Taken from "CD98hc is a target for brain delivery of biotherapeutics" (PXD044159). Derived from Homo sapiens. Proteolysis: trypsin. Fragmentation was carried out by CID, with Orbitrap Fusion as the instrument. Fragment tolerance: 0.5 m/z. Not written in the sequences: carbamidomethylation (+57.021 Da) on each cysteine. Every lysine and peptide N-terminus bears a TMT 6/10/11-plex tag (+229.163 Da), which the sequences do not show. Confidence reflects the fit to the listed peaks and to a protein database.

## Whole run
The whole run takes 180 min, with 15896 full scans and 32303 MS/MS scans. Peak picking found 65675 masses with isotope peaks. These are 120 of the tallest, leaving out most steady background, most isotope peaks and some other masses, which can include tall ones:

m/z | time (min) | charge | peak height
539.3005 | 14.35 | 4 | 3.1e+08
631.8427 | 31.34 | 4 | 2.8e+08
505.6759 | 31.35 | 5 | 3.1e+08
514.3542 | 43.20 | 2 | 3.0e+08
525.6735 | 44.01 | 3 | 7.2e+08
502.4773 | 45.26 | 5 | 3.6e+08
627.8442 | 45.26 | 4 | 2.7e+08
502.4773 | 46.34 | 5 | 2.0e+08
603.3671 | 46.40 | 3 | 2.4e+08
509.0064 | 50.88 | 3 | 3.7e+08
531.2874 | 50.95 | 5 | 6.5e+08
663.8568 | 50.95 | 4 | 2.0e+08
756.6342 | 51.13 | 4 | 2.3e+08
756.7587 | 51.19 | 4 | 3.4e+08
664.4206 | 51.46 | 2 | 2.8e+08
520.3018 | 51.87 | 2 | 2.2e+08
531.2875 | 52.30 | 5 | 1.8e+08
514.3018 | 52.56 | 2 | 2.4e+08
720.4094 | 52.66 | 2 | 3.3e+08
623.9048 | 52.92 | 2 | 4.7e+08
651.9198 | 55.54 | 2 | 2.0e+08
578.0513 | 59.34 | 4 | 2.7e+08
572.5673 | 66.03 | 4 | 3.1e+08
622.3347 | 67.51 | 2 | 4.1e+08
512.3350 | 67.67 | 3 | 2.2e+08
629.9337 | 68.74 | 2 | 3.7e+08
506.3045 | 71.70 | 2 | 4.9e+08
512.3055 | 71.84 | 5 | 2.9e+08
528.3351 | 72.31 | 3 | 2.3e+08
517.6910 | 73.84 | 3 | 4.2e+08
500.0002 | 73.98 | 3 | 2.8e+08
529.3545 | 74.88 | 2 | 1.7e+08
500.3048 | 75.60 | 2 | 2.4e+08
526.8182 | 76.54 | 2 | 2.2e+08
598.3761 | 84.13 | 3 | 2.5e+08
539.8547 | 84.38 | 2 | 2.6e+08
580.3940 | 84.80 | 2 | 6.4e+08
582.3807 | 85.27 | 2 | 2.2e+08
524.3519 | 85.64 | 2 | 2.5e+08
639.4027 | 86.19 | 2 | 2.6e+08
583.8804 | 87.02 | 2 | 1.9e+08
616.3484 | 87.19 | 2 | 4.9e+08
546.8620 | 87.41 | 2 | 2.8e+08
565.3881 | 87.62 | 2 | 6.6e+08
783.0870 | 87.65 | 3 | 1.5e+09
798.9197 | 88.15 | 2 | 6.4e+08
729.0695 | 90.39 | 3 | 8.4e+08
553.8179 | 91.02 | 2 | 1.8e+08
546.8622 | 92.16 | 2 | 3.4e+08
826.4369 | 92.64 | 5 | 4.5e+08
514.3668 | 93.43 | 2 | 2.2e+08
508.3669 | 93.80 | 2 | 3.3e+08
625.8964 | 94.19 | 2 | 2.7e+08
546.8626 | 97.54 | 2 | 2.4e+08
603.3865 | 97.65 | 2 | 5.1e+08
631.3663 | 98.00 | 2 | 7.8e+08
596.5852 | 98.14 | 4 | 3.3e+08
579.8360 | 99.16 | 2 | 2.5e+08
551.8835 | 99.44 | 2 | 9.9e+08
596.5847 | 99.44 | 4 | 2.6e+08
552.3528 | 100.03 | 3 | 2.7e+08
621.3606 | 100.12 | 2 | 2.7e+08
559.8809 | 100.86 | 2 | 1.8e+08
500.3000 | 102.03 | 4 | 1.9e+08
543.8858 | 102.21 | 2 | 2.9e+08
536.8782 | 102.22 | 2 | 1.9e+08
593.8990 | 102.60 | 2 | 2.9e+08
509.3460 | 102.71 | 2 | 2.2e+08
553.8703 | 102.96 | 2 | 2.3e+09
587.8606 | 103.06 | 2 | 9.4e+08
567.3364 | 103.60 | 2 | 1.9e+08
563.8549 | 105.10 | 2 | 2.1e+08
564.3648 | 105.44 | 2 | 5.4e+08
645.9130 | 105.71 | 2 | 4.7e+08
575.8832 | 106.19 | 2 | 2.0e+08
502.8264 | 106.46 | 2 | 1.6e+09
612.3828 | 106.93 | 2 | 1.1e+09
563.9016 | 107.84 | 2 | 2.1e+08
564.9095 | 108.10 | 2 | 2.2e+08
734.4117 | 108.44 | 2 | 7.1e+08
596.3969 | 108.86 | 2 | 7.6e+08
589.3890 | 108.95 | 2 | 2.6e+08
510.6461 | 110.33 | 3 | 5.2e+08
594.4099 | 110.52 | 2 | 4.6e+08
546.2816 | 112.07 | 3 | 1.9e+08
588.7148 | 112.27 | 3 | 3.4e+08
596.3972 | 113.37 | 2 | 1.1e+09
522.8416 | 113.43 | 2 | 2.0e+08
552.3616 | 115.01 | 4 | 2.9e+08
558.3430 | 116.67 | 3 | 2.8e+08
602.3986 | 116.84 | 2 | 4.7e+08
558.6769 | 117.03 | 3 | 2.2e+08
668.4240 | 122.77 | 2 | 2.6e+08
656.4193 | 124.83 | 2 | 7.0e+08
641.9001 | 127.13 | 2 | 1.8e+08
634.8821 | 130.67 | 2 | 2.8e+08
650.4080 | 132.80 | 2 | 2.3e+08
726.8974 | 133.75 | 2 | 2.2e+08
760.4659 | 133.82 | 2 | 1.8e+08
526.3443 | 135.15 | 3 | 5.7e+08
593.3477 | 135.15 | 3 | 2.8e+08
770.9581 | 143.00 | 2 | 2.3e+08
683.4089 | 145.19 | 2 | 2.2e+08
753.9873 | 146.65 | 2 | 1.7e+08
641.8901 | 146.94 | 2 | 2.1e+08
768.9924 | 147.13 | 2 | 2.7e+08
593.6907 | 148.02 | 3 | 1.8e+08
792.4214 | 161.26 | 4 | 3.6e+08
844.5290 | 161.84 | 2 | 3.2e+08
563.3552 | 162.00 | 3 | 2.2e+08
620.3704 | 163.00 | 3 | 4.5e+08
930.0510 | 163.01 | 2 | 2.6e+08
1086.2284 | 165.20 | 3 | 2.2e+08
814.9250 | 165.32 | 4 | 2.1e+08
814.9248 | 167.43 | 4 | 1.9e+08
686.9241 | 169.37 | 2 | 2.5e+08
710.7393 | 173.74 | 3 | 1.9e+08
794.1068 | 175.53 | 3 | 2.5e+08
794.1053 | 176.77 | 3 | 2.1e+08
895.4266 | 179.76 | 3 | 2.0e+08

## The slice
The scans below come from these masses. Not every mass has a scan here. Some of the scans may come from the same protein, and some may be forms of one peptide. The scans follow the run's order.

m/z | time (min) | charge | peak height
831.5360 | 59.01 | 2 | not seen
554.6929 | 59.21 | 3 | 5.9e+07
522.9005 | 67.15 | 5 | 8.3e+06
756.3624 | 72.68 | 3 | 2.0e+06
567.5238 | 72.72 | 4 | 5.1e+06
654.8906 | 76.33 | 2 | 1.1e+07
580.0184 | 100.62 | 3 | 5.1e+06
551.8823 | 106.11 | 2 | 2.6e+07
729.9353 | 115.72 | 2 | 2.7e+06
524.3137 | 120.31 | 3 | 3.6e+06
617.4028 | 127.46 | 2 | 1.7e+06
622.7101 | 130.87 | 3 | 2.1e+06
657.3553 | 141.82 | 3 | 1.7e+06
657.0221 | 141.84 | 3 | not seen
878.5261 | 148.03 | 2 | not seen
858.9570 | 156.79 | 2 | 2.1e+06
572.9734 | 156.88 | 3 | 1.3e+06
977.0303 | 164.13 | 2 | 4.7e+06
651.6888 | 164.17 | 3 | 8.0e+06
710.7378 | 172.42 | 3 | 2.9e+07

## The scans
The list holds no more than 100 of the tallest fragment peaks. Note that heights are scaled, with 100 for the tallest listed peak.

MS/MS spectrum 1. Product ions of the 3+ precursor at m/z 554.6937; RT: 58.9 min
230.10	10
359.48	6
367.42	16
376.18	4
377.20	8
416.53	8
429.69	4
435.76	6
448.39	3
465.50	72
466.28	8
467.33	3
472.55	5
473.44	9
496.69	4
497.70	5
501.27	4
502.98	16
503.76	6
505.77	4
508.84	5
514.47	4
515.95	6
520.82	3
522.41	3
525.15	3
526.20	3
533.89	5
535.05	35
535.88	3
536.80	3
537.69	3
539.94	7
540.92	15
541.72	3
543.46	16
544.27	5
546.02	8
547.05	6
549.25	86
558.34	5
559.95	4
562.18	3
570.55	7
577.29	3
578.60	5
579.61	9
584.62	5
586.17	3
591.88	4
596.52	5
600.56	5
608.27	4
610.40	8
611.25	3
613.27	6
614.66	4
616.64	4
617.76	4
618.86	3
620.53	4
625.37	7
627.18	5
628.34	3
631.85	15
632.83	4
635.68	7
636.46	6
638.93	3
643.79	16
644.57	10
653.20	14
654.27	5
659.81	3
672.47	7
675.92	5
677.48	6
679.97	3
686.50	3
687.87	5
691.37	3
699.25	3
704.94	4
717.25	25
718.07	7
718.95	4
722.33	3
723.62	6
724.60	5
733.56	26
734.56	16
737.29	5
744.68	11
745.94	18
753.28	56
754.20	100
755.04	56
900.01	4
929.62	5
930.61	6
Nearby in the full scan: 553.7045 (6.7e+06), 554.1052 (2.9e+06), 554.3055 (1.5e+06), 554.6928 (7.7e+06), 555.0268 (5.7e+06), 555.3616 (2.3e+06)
Top candidate: FAIRPDKK (favoured, 80%)
Ions assigned:
367.42	y2^2
376.18	y1
377.20	b1
448.39	b2
465.50	b6^2
473.44	y4^2
643.79	b7^2 or y7^2
717.25	b4
718.07	b4 M+1
733.56	y2
734.56	y2 M+1
929.62	b6

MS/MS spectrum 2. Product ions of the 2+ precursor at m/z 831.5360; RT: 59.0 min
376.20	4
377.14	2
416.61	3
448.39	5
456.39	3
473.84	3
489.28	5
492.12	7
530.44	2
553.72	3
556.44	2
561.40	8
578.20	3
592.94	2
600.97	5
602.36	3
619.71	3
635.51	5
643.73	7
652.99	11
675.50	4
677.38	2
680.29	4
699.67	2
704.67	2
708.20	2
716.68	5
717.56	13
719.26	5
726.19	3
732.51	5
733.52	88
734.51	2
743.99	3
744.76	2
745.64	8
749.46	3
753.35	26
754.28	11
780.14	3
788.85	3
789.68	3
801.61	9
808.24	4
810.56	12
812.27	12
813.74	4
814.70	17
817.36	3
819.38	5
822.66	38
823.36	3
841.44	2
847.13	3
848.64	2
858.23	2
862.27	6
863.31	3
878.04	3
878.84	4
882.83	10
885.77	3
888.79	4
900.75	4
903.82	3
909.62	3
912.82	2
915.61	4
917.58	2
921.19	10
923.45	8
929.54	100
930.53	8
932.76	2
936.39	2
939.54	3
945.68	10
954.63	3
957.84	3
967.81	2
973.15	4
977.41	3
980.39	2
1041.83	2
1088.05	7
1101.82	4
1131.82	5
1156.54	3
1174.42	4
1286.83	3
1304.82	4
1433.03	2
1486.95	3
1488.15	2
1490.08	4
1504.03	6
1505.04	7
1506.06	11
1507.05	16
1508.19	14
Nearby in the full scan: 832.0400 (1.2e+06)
Top candidate: FAIRPDKK (secure, 99%)
Ions assigned:
448.39	b2
561.40	b3
717.56	b4
733.52	y2
734.51	y2 M+1
814.70	b5
822.66	p-H2O^2
848.64	y3
929.54	b6
930.53	b6 M+1
945.68	y4
1101.82	y5
1286.83	b7

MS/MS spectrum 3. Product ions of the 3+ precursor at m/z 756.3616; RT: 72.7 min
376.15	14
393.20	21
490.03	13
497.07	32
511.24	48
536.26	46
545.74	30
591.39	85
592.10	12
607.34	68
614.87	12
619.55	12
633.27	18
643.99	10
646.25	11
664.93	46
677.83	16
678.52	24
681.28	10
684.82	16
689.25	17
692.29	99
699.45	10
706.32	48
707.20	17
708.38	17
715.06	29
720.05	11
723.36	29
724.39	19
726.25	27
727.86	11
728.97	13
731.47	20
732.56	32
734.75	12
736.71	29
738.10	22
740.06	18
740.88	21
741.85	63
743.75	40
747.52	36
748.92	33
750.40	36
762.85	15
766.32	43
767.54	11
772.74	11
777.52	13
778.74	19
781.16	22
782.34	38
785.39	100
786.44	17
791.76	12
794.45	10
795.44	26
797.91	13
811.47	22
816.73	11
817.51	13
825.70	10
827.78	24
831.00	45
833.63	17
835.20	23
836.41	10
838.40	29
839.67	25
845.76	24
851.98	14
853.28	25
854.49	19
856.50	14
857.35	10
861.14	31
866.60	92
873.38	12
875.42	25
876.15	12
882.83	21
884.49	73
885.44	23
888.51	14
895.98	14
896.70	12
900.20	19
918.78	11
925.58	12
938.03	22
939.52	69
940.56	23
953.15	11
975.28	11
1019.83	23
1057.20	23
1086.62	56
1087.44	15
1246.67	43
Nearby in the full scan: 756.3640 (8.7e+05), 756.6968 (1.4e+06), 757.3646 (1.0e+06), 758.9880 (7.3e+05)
Top candidate: MTWHVHCFTCAACK (secure, 99%)
Ions assigned:
393.20	b4^2
511.24	b6^2
536.26	y2
591.39	b7^2
607.34	y3
664.93	b8^2
678.52	y4
692.29	y9^2
741.85	y10^2
750.40	p-H2O^3
785.39	b4
786.44	b4 M+1
795.44	b10^2
831.00	b11^2
838.40	y5
856.50	a5
866.60	b12^2
884.49	b5
885.44	b5 M+1
939.52	y6
940.56	y6 M+1
1086.62	y7
1087.44	y7 M+1
1246.67	y8

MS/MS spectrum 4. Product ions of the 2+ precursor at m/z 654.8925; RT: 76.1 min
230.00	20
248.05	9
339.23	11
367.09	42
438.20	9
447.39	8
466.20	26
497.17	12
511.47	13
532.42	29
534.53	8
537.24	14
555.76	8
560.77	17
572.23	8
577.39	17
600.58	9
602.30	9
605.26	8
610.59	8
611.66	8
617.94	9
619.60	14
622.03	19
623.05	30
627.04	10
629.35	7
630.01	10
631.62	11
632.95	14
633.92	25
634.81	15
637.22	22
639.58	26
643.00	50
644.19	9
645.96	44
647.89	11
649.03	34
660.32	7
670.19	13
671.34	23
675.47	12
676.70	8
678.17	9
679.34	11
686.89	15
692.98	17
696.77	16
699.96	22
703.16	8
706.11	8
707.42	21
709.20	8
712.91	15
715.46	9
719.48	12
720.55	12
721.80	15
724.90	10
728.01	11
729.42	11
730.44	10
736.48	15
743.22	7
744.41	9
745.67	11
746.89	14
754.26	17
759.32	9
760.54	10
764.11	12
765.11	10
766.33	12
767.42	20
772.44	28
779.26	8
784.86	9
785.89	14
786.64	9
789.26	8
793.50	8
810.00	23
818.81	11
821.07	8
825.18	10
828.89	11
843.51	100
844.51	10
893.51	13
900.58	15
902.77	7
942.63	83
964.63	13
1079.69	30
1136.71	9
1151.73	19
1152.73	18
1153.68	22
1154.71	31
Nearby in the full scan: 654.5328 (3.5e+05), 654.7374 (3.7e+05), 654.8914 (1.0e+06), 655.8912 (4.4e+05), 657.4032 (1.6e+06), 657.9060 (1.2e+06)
Top candidate: HVAGLWAGLR (secure, 99%)
Ions assigned:
339.23	a1
367.09	b1
438.20	a2
447.39	b6^2
466.20	b2
537.24	b3
602.30	y5
645.96	p-H2O^2
707.42	b5
715.46	y6
772.44	y7
843.51	y8
844.51	y8 M+1
893.51	b6
942.63	y9
964.63	b7

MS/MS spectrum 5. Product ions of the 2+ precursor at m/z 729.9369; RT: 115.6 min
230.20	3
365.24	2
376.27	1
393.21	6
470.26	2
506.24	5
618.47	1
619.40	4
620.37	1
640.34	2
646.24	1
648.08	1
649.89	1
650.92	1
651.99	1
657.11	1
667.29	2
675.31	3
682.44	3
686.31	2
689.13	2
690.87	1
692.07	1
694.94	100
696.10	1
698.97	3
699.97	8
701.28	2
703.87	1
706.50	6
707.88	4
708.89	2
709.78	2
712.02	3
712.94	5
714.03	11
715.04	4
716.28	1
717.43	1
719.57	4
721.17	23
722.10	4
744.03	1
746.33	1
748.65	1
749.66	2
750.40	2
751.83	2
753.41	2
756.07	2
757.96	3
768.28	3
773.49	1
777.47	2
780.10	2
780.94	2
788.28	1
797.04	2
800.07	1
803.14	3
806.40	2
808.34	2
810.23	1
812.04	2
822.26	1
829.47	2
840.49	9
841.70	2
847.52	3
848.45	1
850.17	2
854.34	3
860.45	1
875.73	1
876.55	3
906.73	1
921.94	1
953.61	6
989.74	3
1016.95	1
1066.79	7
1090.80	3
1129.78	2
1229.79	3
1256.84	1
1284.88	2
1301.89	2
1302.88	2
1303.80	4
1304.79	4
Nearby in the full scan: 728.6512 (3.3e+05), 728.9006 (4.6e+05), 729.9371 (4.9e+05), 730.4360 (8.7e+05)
Top candidate: YLLSAVLTGHR (secure, 99%)
Ions assigned:
393.21	b1
470.26	y4
506.24	b2
619.40	b3
620.37	b3 M+1
682.44	y6
706.50	b4
721.17	p-H2O^2
753.41	y7
777.47	b5
840.49	y8
876.55	b6
953.61	y9
989.74	b7
1066.79	y10
1090.80	b8
1284.88	b10

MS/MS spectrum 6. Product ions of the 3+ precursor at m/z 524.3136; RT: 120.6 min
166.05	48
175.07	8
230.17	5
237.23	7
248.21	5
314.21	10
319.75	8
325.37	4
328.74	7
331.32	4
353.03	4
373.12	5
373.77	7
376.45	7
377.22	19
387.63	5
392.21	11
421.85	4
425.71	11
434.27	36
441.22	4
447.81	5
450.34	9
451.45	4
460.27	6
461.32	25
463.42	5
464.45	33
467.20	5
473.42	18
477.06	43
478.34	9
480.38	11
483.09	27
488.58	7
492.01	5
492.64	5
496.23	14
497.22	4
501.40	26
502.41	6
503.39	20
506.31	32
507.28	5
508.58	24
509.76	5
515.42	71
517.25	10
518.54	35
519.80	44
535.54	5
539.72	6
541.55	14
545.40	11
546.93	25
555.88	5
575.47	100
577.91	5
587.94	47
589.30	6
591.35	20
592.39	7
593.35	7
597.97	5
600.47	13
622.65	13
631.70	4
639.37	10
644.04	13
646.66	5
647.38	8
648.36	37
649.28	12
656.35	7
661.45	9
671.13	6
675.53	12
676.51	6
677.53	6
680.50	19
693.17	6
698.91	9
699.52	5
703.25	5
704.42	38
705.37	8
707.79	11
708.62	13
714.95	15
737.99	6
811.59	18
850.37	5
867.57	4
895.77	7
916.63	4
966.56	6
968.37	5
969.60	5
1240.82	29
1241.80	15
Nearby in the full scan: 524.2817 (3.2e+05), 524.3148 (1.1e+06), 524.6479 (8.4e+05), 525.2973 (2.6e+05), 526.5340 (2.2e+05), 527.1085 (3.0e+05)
Top candidate: FTIIPNPLDRR (secure, 98%)
Ions assigned:
166.05	y2^2
175.07	y1
314.21	y2-NH3
328.74	y5^2
331.32	y2
377.22	b1
392.21	b5-H2O^2
434.27	y7^2
450.34	a2
460.27	b2-H2O
478.34	b2
518.54	p-H2O^3
591.35	b3
592.39	b3 M+1
597.97	y10^2
639.37	y5-NH3
656.35	y5
698.91	b10^2
704.42	b4
705.37	b4 M+1
867.57	y7
1240.82	b9
1241.80	b9 M+1

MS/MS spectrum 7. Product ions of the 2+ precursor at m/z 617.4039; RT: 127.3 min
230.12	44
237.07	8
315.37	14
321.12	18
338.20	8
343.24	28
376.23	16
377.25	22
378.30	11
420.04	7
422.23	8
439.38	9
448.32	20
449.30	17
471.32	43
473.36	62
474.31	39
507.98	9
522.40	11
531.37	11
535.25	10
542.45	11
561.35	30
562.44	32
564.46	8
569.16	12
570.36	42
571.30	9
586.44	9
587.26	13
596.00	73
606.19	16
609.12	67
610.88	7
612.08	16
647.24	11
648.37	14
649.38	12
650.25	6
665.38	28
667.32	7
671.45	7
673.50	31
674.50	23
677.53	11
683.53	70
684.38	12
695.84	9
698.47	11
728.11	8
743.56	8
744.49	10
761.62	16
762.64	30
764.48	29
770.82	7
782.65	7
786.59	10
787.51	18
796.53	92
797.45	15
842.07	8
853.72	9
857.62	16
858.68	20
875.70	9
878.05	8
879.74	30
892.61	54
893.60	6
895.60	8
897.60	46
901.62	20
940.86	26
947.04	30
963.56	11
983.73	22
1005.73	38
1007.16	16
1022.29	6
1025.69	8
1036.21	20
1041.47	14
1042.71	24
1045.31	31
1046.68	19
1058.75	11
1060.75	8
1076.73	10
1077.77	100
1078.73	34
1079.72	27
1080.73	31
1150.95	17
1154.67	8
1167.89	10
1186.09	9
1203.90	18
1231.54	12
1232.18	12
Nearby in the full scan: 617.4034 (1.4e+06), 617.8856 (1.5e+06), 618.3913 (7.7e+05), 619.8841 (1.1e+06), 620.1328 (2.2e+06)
Top candidate: FAISLPK (probable, 90%)
Ions assigned:
376.23	y1
377.25	b1
448.32	b2
473.36	y2
561.35	b3
586.44	y3
648.37	b4
673.50	y4
743.56	b5-H2O
761.62	b5
786.59	y5
857.62	y6
858.68	b6

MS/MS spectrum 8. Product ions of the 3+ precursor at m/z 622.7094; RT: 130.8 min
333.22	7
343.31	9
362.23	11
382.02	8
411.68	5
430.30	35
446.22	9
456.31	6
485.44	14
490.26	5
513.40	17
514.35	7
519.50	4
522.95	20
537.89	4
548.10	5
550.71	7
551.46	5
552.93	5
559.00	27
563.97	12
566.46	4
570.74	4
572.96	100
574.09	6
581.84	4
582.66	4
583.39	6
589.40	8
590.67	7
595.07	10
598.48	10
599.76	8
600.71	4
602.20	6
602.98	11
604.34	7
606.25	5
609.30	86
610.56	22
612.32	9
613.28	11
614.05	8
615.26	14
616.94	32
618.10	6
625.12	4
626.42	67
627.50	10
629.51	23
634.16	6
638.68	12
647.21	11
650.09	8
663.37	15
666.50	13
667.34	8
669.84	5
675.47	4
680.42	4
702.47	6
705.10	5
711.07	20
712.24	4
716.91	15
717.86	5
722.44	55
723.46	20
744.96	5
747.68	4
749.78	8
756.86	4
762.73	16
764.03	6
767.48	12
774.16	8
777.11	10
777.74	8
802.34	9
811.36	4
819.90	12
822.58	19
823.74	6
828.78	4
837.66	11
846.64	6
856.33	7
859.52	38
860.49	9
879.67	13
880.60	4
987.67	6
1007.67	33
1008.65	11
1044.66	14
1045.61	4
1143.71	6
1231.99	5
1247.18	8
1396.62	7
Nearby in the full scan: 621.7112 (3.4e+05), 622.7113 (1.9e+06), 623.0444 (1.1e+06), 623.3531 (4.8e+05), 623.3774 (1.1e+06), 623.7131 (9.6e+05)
Top candidate: ILGLPVGQHIYLSAR (secure, 99%)
Ions assigned:
333.22	y3
343.31	b1
382.02	y10^3
430.30	y7^2
446.22	y4
456.31	b2
485.44	a3 or y8-H2O^2
513.40	b3
514.35	b3 M+1
522.95	y9^2
572.96	b9^2
598.48	a4
609.30	y5
616.94	p-H2O^3
626.42	b4
627.50	b4 M+1
629.51	b10^2
711.07	b11^2
722.44	y6
762.73	y14^2
767.48	b12^2
822.58	b6
823.74	b6 M+1
837.66	b14-H2O^2
846.64	b14^2
859.52	y7
860.49	y7 M+1
879.67	b7
880.60	b7 M+1
987.67	y8
1007.67	b8
1008.65	b8 M+1
1044.66	y9
1045.61	y9 M+1
1143.71	y10

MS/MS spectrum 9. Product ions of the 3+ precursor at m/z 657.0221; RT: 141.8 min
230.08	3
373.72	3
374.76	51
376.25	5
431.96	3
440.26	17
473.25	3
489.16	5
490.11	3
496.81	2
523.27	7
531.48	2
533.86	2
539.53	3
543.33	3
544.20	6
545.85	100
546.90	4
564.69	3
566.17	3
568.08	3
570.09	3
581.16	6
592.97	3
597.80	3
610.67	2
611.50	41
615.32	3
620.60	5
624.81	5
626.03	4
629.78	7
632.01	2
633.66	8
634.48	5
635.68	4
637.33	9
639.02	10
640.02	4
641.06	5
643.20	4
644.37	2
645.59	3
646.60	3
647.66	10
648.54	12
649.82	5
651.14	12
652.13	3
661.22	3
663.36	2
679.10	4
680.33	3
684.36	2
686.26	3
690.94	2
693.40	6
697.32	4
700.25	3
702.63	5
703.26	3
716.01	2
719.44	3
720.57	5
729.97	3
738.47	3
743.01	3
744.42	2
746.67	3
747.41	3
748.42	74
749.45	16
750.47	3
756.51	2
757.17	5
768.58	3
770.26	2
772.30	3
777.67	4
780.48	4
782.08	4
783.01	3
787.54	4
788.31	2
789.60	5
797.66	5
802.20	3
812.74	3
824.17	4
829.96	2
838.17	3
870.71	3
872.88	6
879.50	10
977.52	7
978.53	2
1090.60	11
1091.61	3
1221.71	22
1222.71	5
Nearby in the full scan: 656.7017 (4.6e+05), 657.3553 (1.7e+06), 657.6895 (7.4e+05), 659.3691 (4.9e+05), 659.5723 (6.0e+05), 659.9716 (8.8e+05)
Top candidate: VGGCFLNLMPQM[+15.9949]K (secure, 99%)
Ions assigned:
374.76	y4^2
376.25	y1
440.26	y5^2
496.81	y6^2
523.27	y2
545.85	b8^2
611.50	b9^2
748.42	y4
749.45	y4 M+1
879.50	y5
977.52	b7
978.53	b7 M+1
1090.60	b8
1091.61	b8 M+1
1221.71	b9
1222.71	b9 M+1

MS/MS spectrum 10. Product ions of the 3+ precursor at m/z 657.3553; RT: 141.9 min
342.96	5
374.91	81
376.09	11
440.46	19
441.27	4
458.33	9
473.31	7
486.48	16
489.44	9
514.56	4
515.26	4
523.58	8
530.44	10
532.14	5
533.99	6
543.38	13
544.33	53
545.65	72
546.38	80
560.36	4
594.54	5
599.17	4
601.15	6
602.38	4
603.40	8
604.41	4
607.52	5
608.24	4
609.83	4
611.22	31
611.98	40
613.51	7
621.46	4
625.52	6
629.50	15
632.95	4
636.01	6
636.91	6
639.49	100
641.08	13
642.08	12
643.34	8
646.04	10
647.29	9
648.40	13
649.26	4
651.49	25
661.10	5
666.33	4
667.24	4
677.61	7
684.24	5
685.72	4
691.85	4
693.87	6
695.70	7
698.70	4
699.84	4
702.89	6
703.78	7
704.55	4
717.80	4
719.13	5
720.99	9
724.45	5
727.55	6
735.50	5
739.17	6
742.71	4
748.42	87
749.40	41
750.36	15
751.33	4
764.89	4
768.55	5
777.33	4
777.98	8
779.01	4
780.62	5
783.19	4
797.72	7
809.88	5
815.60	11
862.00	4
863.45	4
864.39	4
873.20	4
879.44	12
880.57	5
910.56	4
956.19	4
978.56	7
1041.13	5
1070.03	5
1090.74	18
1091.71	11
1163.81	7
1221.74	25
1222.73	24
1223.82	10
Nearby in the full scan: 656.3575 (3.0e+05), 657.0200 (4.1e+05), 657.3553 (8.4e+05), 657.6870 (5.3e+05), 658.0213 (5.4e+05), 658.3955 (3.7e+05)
Top candidate: VGGCFLNLMPQM[+15.9949]K as its M+1 isotope (probable, 90%) / VGGCFLN[+0.9840]LMPQM[+15.9949]K (outside chance, 10%)
The 1 Da shift has two readings: isotope or deamidation.
Ions assigned for the leading candidate:
374.91	y4^2
440.46	y5^2
489.44	b7^2
545.65	b8^2
603.40	b4
604.41	b4 M+1
611.22	b9^2
748.42	y4
749.40	y4 M+1
863.45	b6
879.44	y5
880.57	y5 M+1
1090.74	b8
1091.71	b8 M+1
1221.74	b9
1222.73	b9 M+1

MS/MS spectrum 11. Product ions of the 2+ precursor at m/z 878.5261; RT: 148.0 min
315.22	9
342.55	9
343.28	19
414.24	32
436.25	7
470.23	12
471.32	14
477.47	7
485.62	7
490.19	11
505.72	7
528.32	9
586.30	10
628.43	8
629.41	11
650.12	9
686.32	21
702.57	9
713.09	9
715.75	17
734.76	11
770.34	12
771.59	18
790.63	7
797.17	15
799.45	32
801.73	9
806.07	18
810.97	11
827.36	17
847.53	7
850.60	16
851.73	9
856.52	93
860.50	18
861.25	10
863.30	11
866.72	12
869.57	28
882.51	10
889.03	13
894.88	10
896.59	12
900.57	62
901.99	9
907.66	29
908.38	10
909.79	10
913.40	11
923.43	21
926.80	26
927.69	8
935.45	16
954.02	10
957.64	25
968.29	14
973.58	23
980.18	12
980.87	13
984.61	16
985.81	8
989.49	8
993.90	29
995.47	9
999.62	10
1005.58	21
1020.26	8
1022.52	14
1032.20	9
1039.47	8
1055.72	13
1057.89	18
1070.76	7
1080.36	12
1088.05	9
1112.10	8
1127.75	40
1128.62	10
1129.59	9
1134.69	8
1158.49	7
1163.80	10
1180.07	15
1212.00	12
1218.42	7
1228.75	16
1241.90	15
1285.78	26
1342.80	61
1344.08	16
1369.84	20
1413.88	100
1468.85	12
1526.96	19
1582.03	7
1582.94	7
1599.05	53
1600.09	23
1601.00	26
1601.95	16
Top candidate: IAGGTGITPMLQVIR (probable, 90%)
Ions assigned:
315.22	a1
343.28	b1
414.24	b2
471.32	b3
528.32	b4
628.43	y5
629.41	b5
686.32	b6
799.45	b7
856.52	y7
869.57	p-H2O^2
882.51	b8-H2O
900.57	b8
957.64	y8
1070.76	y9
1127.75	y10
1228.75	y11
1241.90	b11
1285.78	y12
1342.80	y13
1369.84	b12
1413.88	y14
1468.85	b13
1582.03	b14
1582.94	b14 M+1

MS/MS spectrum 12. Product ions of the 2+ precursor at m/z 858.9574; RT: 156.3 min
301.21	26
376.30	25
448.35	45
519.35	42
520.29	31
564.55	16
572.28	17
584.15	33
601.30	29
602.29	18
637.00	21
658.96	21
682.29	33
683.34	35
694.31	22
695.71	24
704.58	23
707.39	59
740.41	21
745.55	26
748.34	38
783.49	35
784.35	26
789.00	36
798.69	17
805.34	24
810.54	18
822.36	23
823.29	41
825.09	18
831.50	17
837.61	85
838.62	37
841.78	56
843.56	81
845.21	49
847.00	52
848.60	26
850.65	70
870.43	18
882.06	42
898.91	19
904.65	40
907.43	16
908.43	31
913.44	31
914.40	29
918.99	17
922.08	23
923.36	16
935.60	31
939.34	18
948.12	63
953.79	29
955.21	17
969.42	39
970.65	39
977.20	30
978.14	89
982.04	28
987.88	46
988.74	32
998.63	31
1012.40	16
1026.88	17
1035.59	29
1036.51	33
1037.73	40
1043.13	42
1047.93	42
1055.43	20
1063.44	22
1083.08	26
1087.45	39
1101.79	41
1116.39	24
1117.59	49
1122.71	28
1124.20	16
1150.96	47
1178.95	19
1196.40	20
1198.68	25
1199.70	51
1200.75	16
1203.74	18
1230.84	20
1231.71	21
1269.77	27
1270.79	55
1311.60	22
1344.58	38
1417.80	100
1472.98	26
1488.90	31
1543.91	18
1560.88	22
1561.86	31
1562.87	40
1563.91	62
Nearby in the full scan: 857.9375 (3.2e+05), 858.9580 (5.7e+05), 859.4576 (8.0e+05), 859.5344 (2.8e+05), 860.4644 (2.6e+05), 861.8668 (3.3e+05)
Top candidate: AFAYTWFNLQAR (probable, 90%)
Ions assigned:
301.21	b1
448.35	b2
519.35	b3
601.30	y5
682.29	b4
748.34	y6
783.49	b5
969.42	b6
1035.59	y8
1116.39	b7
1198.68	y9
1269.77	y10

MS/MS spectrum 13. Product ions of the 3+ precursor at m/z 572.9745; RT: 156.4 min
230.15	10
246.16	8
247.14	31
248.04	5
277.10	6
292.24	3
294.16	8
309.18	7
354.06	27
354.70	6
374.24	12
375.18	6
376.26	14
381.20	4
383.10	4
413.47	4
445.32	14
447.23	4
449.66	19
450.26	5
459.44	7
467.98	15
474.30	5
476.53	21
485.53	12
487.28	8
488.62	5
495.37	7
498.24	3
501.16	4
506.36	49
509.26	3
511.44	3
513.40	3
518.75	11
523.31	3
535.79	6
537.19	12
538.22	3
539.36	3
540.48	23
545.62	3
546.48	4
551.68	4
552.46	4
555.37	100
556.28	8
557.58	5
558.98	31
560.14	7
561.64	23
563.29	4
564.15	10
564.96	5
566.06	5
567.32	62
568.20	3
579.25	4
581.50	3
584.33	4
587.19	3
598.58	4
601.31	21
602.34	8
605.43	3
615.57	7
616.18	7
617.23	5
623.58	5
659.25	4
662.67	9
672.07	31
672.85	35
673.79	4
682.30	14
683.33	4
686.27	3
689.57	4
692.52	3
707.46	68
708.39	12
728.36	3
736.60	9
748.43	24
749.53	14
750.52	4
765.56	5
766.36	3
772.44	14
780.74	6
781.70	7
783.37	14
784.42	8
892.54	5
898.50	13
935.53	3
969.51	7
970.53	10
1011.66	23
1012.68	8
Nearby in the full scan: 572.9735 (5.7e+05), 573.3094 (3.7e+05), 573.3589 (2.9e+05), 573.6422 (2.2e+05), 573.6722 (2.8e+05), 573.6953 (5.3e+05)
The same neutral mass as scan 12, at another charge and at about the same time. The peaks in common include scan 12's b4, b5, b6, y5 and y6.
Top candidate: AFAYTWFNLQAR (secure, 99%)
Ions assigned:
246.16	y2
374.24	y3
467.98	y7^2
485.53	b6^2
487.28	y4
518.75	y8^2
558.98	b7^2
567.32	p-H2O^3
601.31	y5
602.34	y5 M+1
672.85	b9^2
682.30	b4
683.33	b4 M+1
736.60	b10^2
748.43	y6
749.53	y6 M+1
783.37	b5
784.42	b5 M+1
969.51	b6

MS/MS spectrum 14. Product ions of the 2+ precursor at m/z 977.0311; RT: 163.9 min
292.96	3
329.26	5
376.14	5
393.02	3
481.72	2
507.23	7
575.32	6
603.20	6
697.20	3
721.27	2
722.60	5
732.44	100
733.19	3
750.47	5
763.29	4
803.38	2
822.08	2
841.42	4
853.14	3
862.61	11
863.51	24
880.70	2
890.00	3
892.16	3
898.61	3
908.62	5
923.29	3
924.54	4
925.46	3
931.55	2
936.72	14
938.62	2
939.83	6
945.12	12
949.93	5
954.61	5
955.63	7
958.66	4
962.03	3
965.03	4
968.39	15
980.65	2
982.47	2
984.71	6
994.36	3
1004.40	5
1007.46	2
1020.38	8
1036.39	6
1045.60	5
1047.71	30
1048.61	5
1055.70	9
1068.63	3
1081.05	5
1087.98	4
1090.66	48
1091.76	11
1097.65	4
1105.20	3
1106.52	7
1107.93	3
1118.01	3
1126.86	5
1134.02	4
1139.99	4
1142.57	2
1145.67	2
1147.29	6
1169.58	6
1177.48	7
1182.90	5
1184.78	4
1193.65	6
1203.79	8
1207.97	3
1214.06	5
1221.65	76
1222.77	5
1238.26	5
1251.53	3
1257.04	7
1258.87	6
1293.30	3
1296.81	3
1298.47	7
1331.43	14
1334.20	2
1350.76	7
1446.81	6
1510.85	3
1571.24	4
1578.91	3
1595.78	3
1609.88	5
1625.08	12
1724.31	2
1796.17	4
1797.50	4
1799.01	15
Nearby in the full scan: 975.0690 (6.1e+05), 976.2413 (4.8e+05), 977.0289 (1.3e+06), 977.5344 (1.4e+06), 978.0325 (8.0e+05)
Top candidate: VGGCFLNLMPQMK (secure, 99%)
Ions assigned:
329.26	b1
575.32	a4
732.44	y4
750.47	b5
863.51	y5 or b6
968.39	p-H2O^2
1090.66	y7
1091.76	y7 M+1
1193.65	a9
1203.79	y8
1221.65	b9
1222.77	b9 M+1
1350.76	y9
1446.81	b11
1510.85	y10

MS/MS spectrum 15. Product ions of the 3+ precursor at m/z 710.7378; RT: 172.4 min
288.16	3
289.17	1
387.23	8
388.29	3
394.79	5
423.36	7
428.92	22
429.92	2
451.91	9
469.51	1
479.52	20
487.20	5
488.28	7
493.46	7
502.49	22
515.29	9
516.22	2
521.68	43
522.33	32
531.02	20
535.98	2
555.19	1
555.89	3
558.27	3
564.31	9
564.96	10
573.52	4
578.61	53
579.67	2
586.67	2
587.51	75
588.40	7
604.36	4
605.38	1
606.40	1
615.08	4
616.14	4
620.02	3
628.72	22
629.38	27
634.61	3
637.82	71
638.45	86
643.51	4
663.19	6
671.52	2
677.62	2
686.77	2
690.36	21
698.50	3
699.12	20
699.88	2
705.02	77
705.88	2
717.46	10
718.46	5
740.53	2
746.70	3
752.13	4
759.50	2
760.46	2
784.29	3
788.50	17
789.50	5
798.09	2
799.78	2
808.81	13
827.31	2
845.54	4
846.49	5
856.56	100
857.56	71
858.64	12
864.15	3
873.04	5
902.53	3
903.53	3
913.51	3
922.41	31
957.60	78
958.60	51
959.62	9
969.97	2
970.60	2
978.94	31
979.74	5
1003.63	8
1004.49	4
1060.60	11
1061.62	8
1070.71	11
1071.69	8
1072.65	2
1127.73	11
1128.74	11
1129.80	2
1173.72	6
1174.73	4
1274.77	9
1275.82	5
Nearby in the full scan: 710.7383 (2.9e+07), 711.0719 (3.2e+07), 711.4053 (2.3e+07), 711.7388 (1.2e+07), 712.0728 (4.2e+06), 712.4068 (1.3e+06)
Relative to scan 11, the neutral mass is about 374.15 Da heavier. Shared peaks include scan 11's y7, y8, y9 and y10. Moved by the same mass: that scan's b1 to 717.46 (b5 here), b2 to 788.50 (b6 here), b3 to 845.54 (b7 here), b4 to 902.53 (b8 here), b5 to 1003.63 (b9 here).
Top candidate: SVGMIAGGTGITPMLQVIR (secure, 99%)
Ions assigned:
288.16	y2
387.23	y3
428.92	y7^2
451.91	b8^2
479.52	y8^2
502.49	b9^2
515.29	y4
516.22	y4 M+1
531.02	b10^2
564.31	y10^2
578.61	b11-H2O^2
587.51	b11^2
604.36	b4
605.38	b4 M+1
615.08	y11^2
637.82	b12^2
643.51	y12^2
705.02	p-H2O^3
717.46	b5
718.46	b5 M+1
752.13	b14^2
759.50	y6
788.50	b6
789.50	b6 M+1
808.81	b15^2
845.54	b7
856.56	y7
857.56	y7 M+1
902.53	b8
922.41	b17^2
957.60	y8
958.60	y8 M+1
978.94	b18^2
1003.63	b9
1004.49	b9 M+1
1060.60	b10
1061.62	b10 M+1
1070.71	y9
1071.69	y9 M+1
1127.73	y10
1173.72	b11
1174.73	b11 M+1
1274.77	b12
1275.82	b12 M+1

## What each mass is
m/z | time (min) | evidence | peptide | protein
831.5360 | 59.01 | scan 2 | FAIRPDKK | CYB5R3
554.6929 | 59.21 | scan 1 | FAIRPDKK (uncertain) | CYB5R3, if the peptide is right
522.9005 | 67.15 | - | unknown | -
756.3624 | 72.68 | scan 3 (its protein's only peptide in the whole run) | MTWHVHCFTCAACK | PDLIM7 (rests on one peptide)
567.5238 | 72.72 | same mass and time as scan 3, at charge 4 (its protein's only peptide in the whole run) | MTWHVHCFTCAACK | PDLIM7 (rests on one peptide)
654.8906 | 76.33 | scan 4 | HVAGLWAGLR | EMILIN1
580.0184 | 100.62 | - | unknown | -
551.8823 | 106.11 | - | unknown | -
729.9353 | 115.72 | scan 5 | YLLSAVLTGHR | EMILIN1
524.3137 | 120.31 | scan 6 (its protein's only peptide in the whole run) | FTIIPNPLDRR | HRC (rests on one peptide)
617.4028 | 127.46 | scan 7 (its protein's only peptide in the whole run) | FAISLPK | PRX (rests on one peptide)
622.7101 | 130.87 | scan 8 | ILGLPVGQHIYLSAR | CYB5R3
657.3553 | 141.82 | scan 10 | VGGCFLNLMPQM[+15.9949]K as its M+1 isotope | ARHGEF7
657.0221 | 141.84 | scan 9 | VGGCFLNLMPQM[+15.9949]K | ARHGEF7
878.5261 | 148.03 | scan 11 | IAGGTGITPMLQVIR | CYB5R3
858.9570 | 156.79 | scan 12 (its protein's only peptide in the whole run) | AFAYTWFNLQAR | NFIC (or a close relative) (rests on one peptide)
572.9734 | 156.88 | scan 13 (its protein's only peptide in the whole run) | AFAYTWFNLQAR | NFIC (or a close relative) (rests on one peptide)
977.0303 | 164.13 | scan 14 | VGGCFLNLMPQMK | ARHGEF7
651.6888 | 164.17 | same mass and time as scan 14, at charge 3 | VGGCFLNLMPQMK | ARHGEF7
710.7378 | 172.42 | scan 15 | SVGMIAGGTGITPMLQVIR | CYB5R3

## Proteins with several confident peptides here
- Scans 2, 8, 11 and 15: 4 peptides of NADH-cytochrome b5 reductase 3 (CYB5R3, P00387). These scans cover residues 70-84, 157-164 and 174-192 of its 301 residues. Scan 1 may belong here too.
- Scans 4 and 5: 2 peptides of EMILIN-1 (EMILIN1, Q9Y6C2). These scans cover residues 754-763 and 915-925 of its 1016 residues.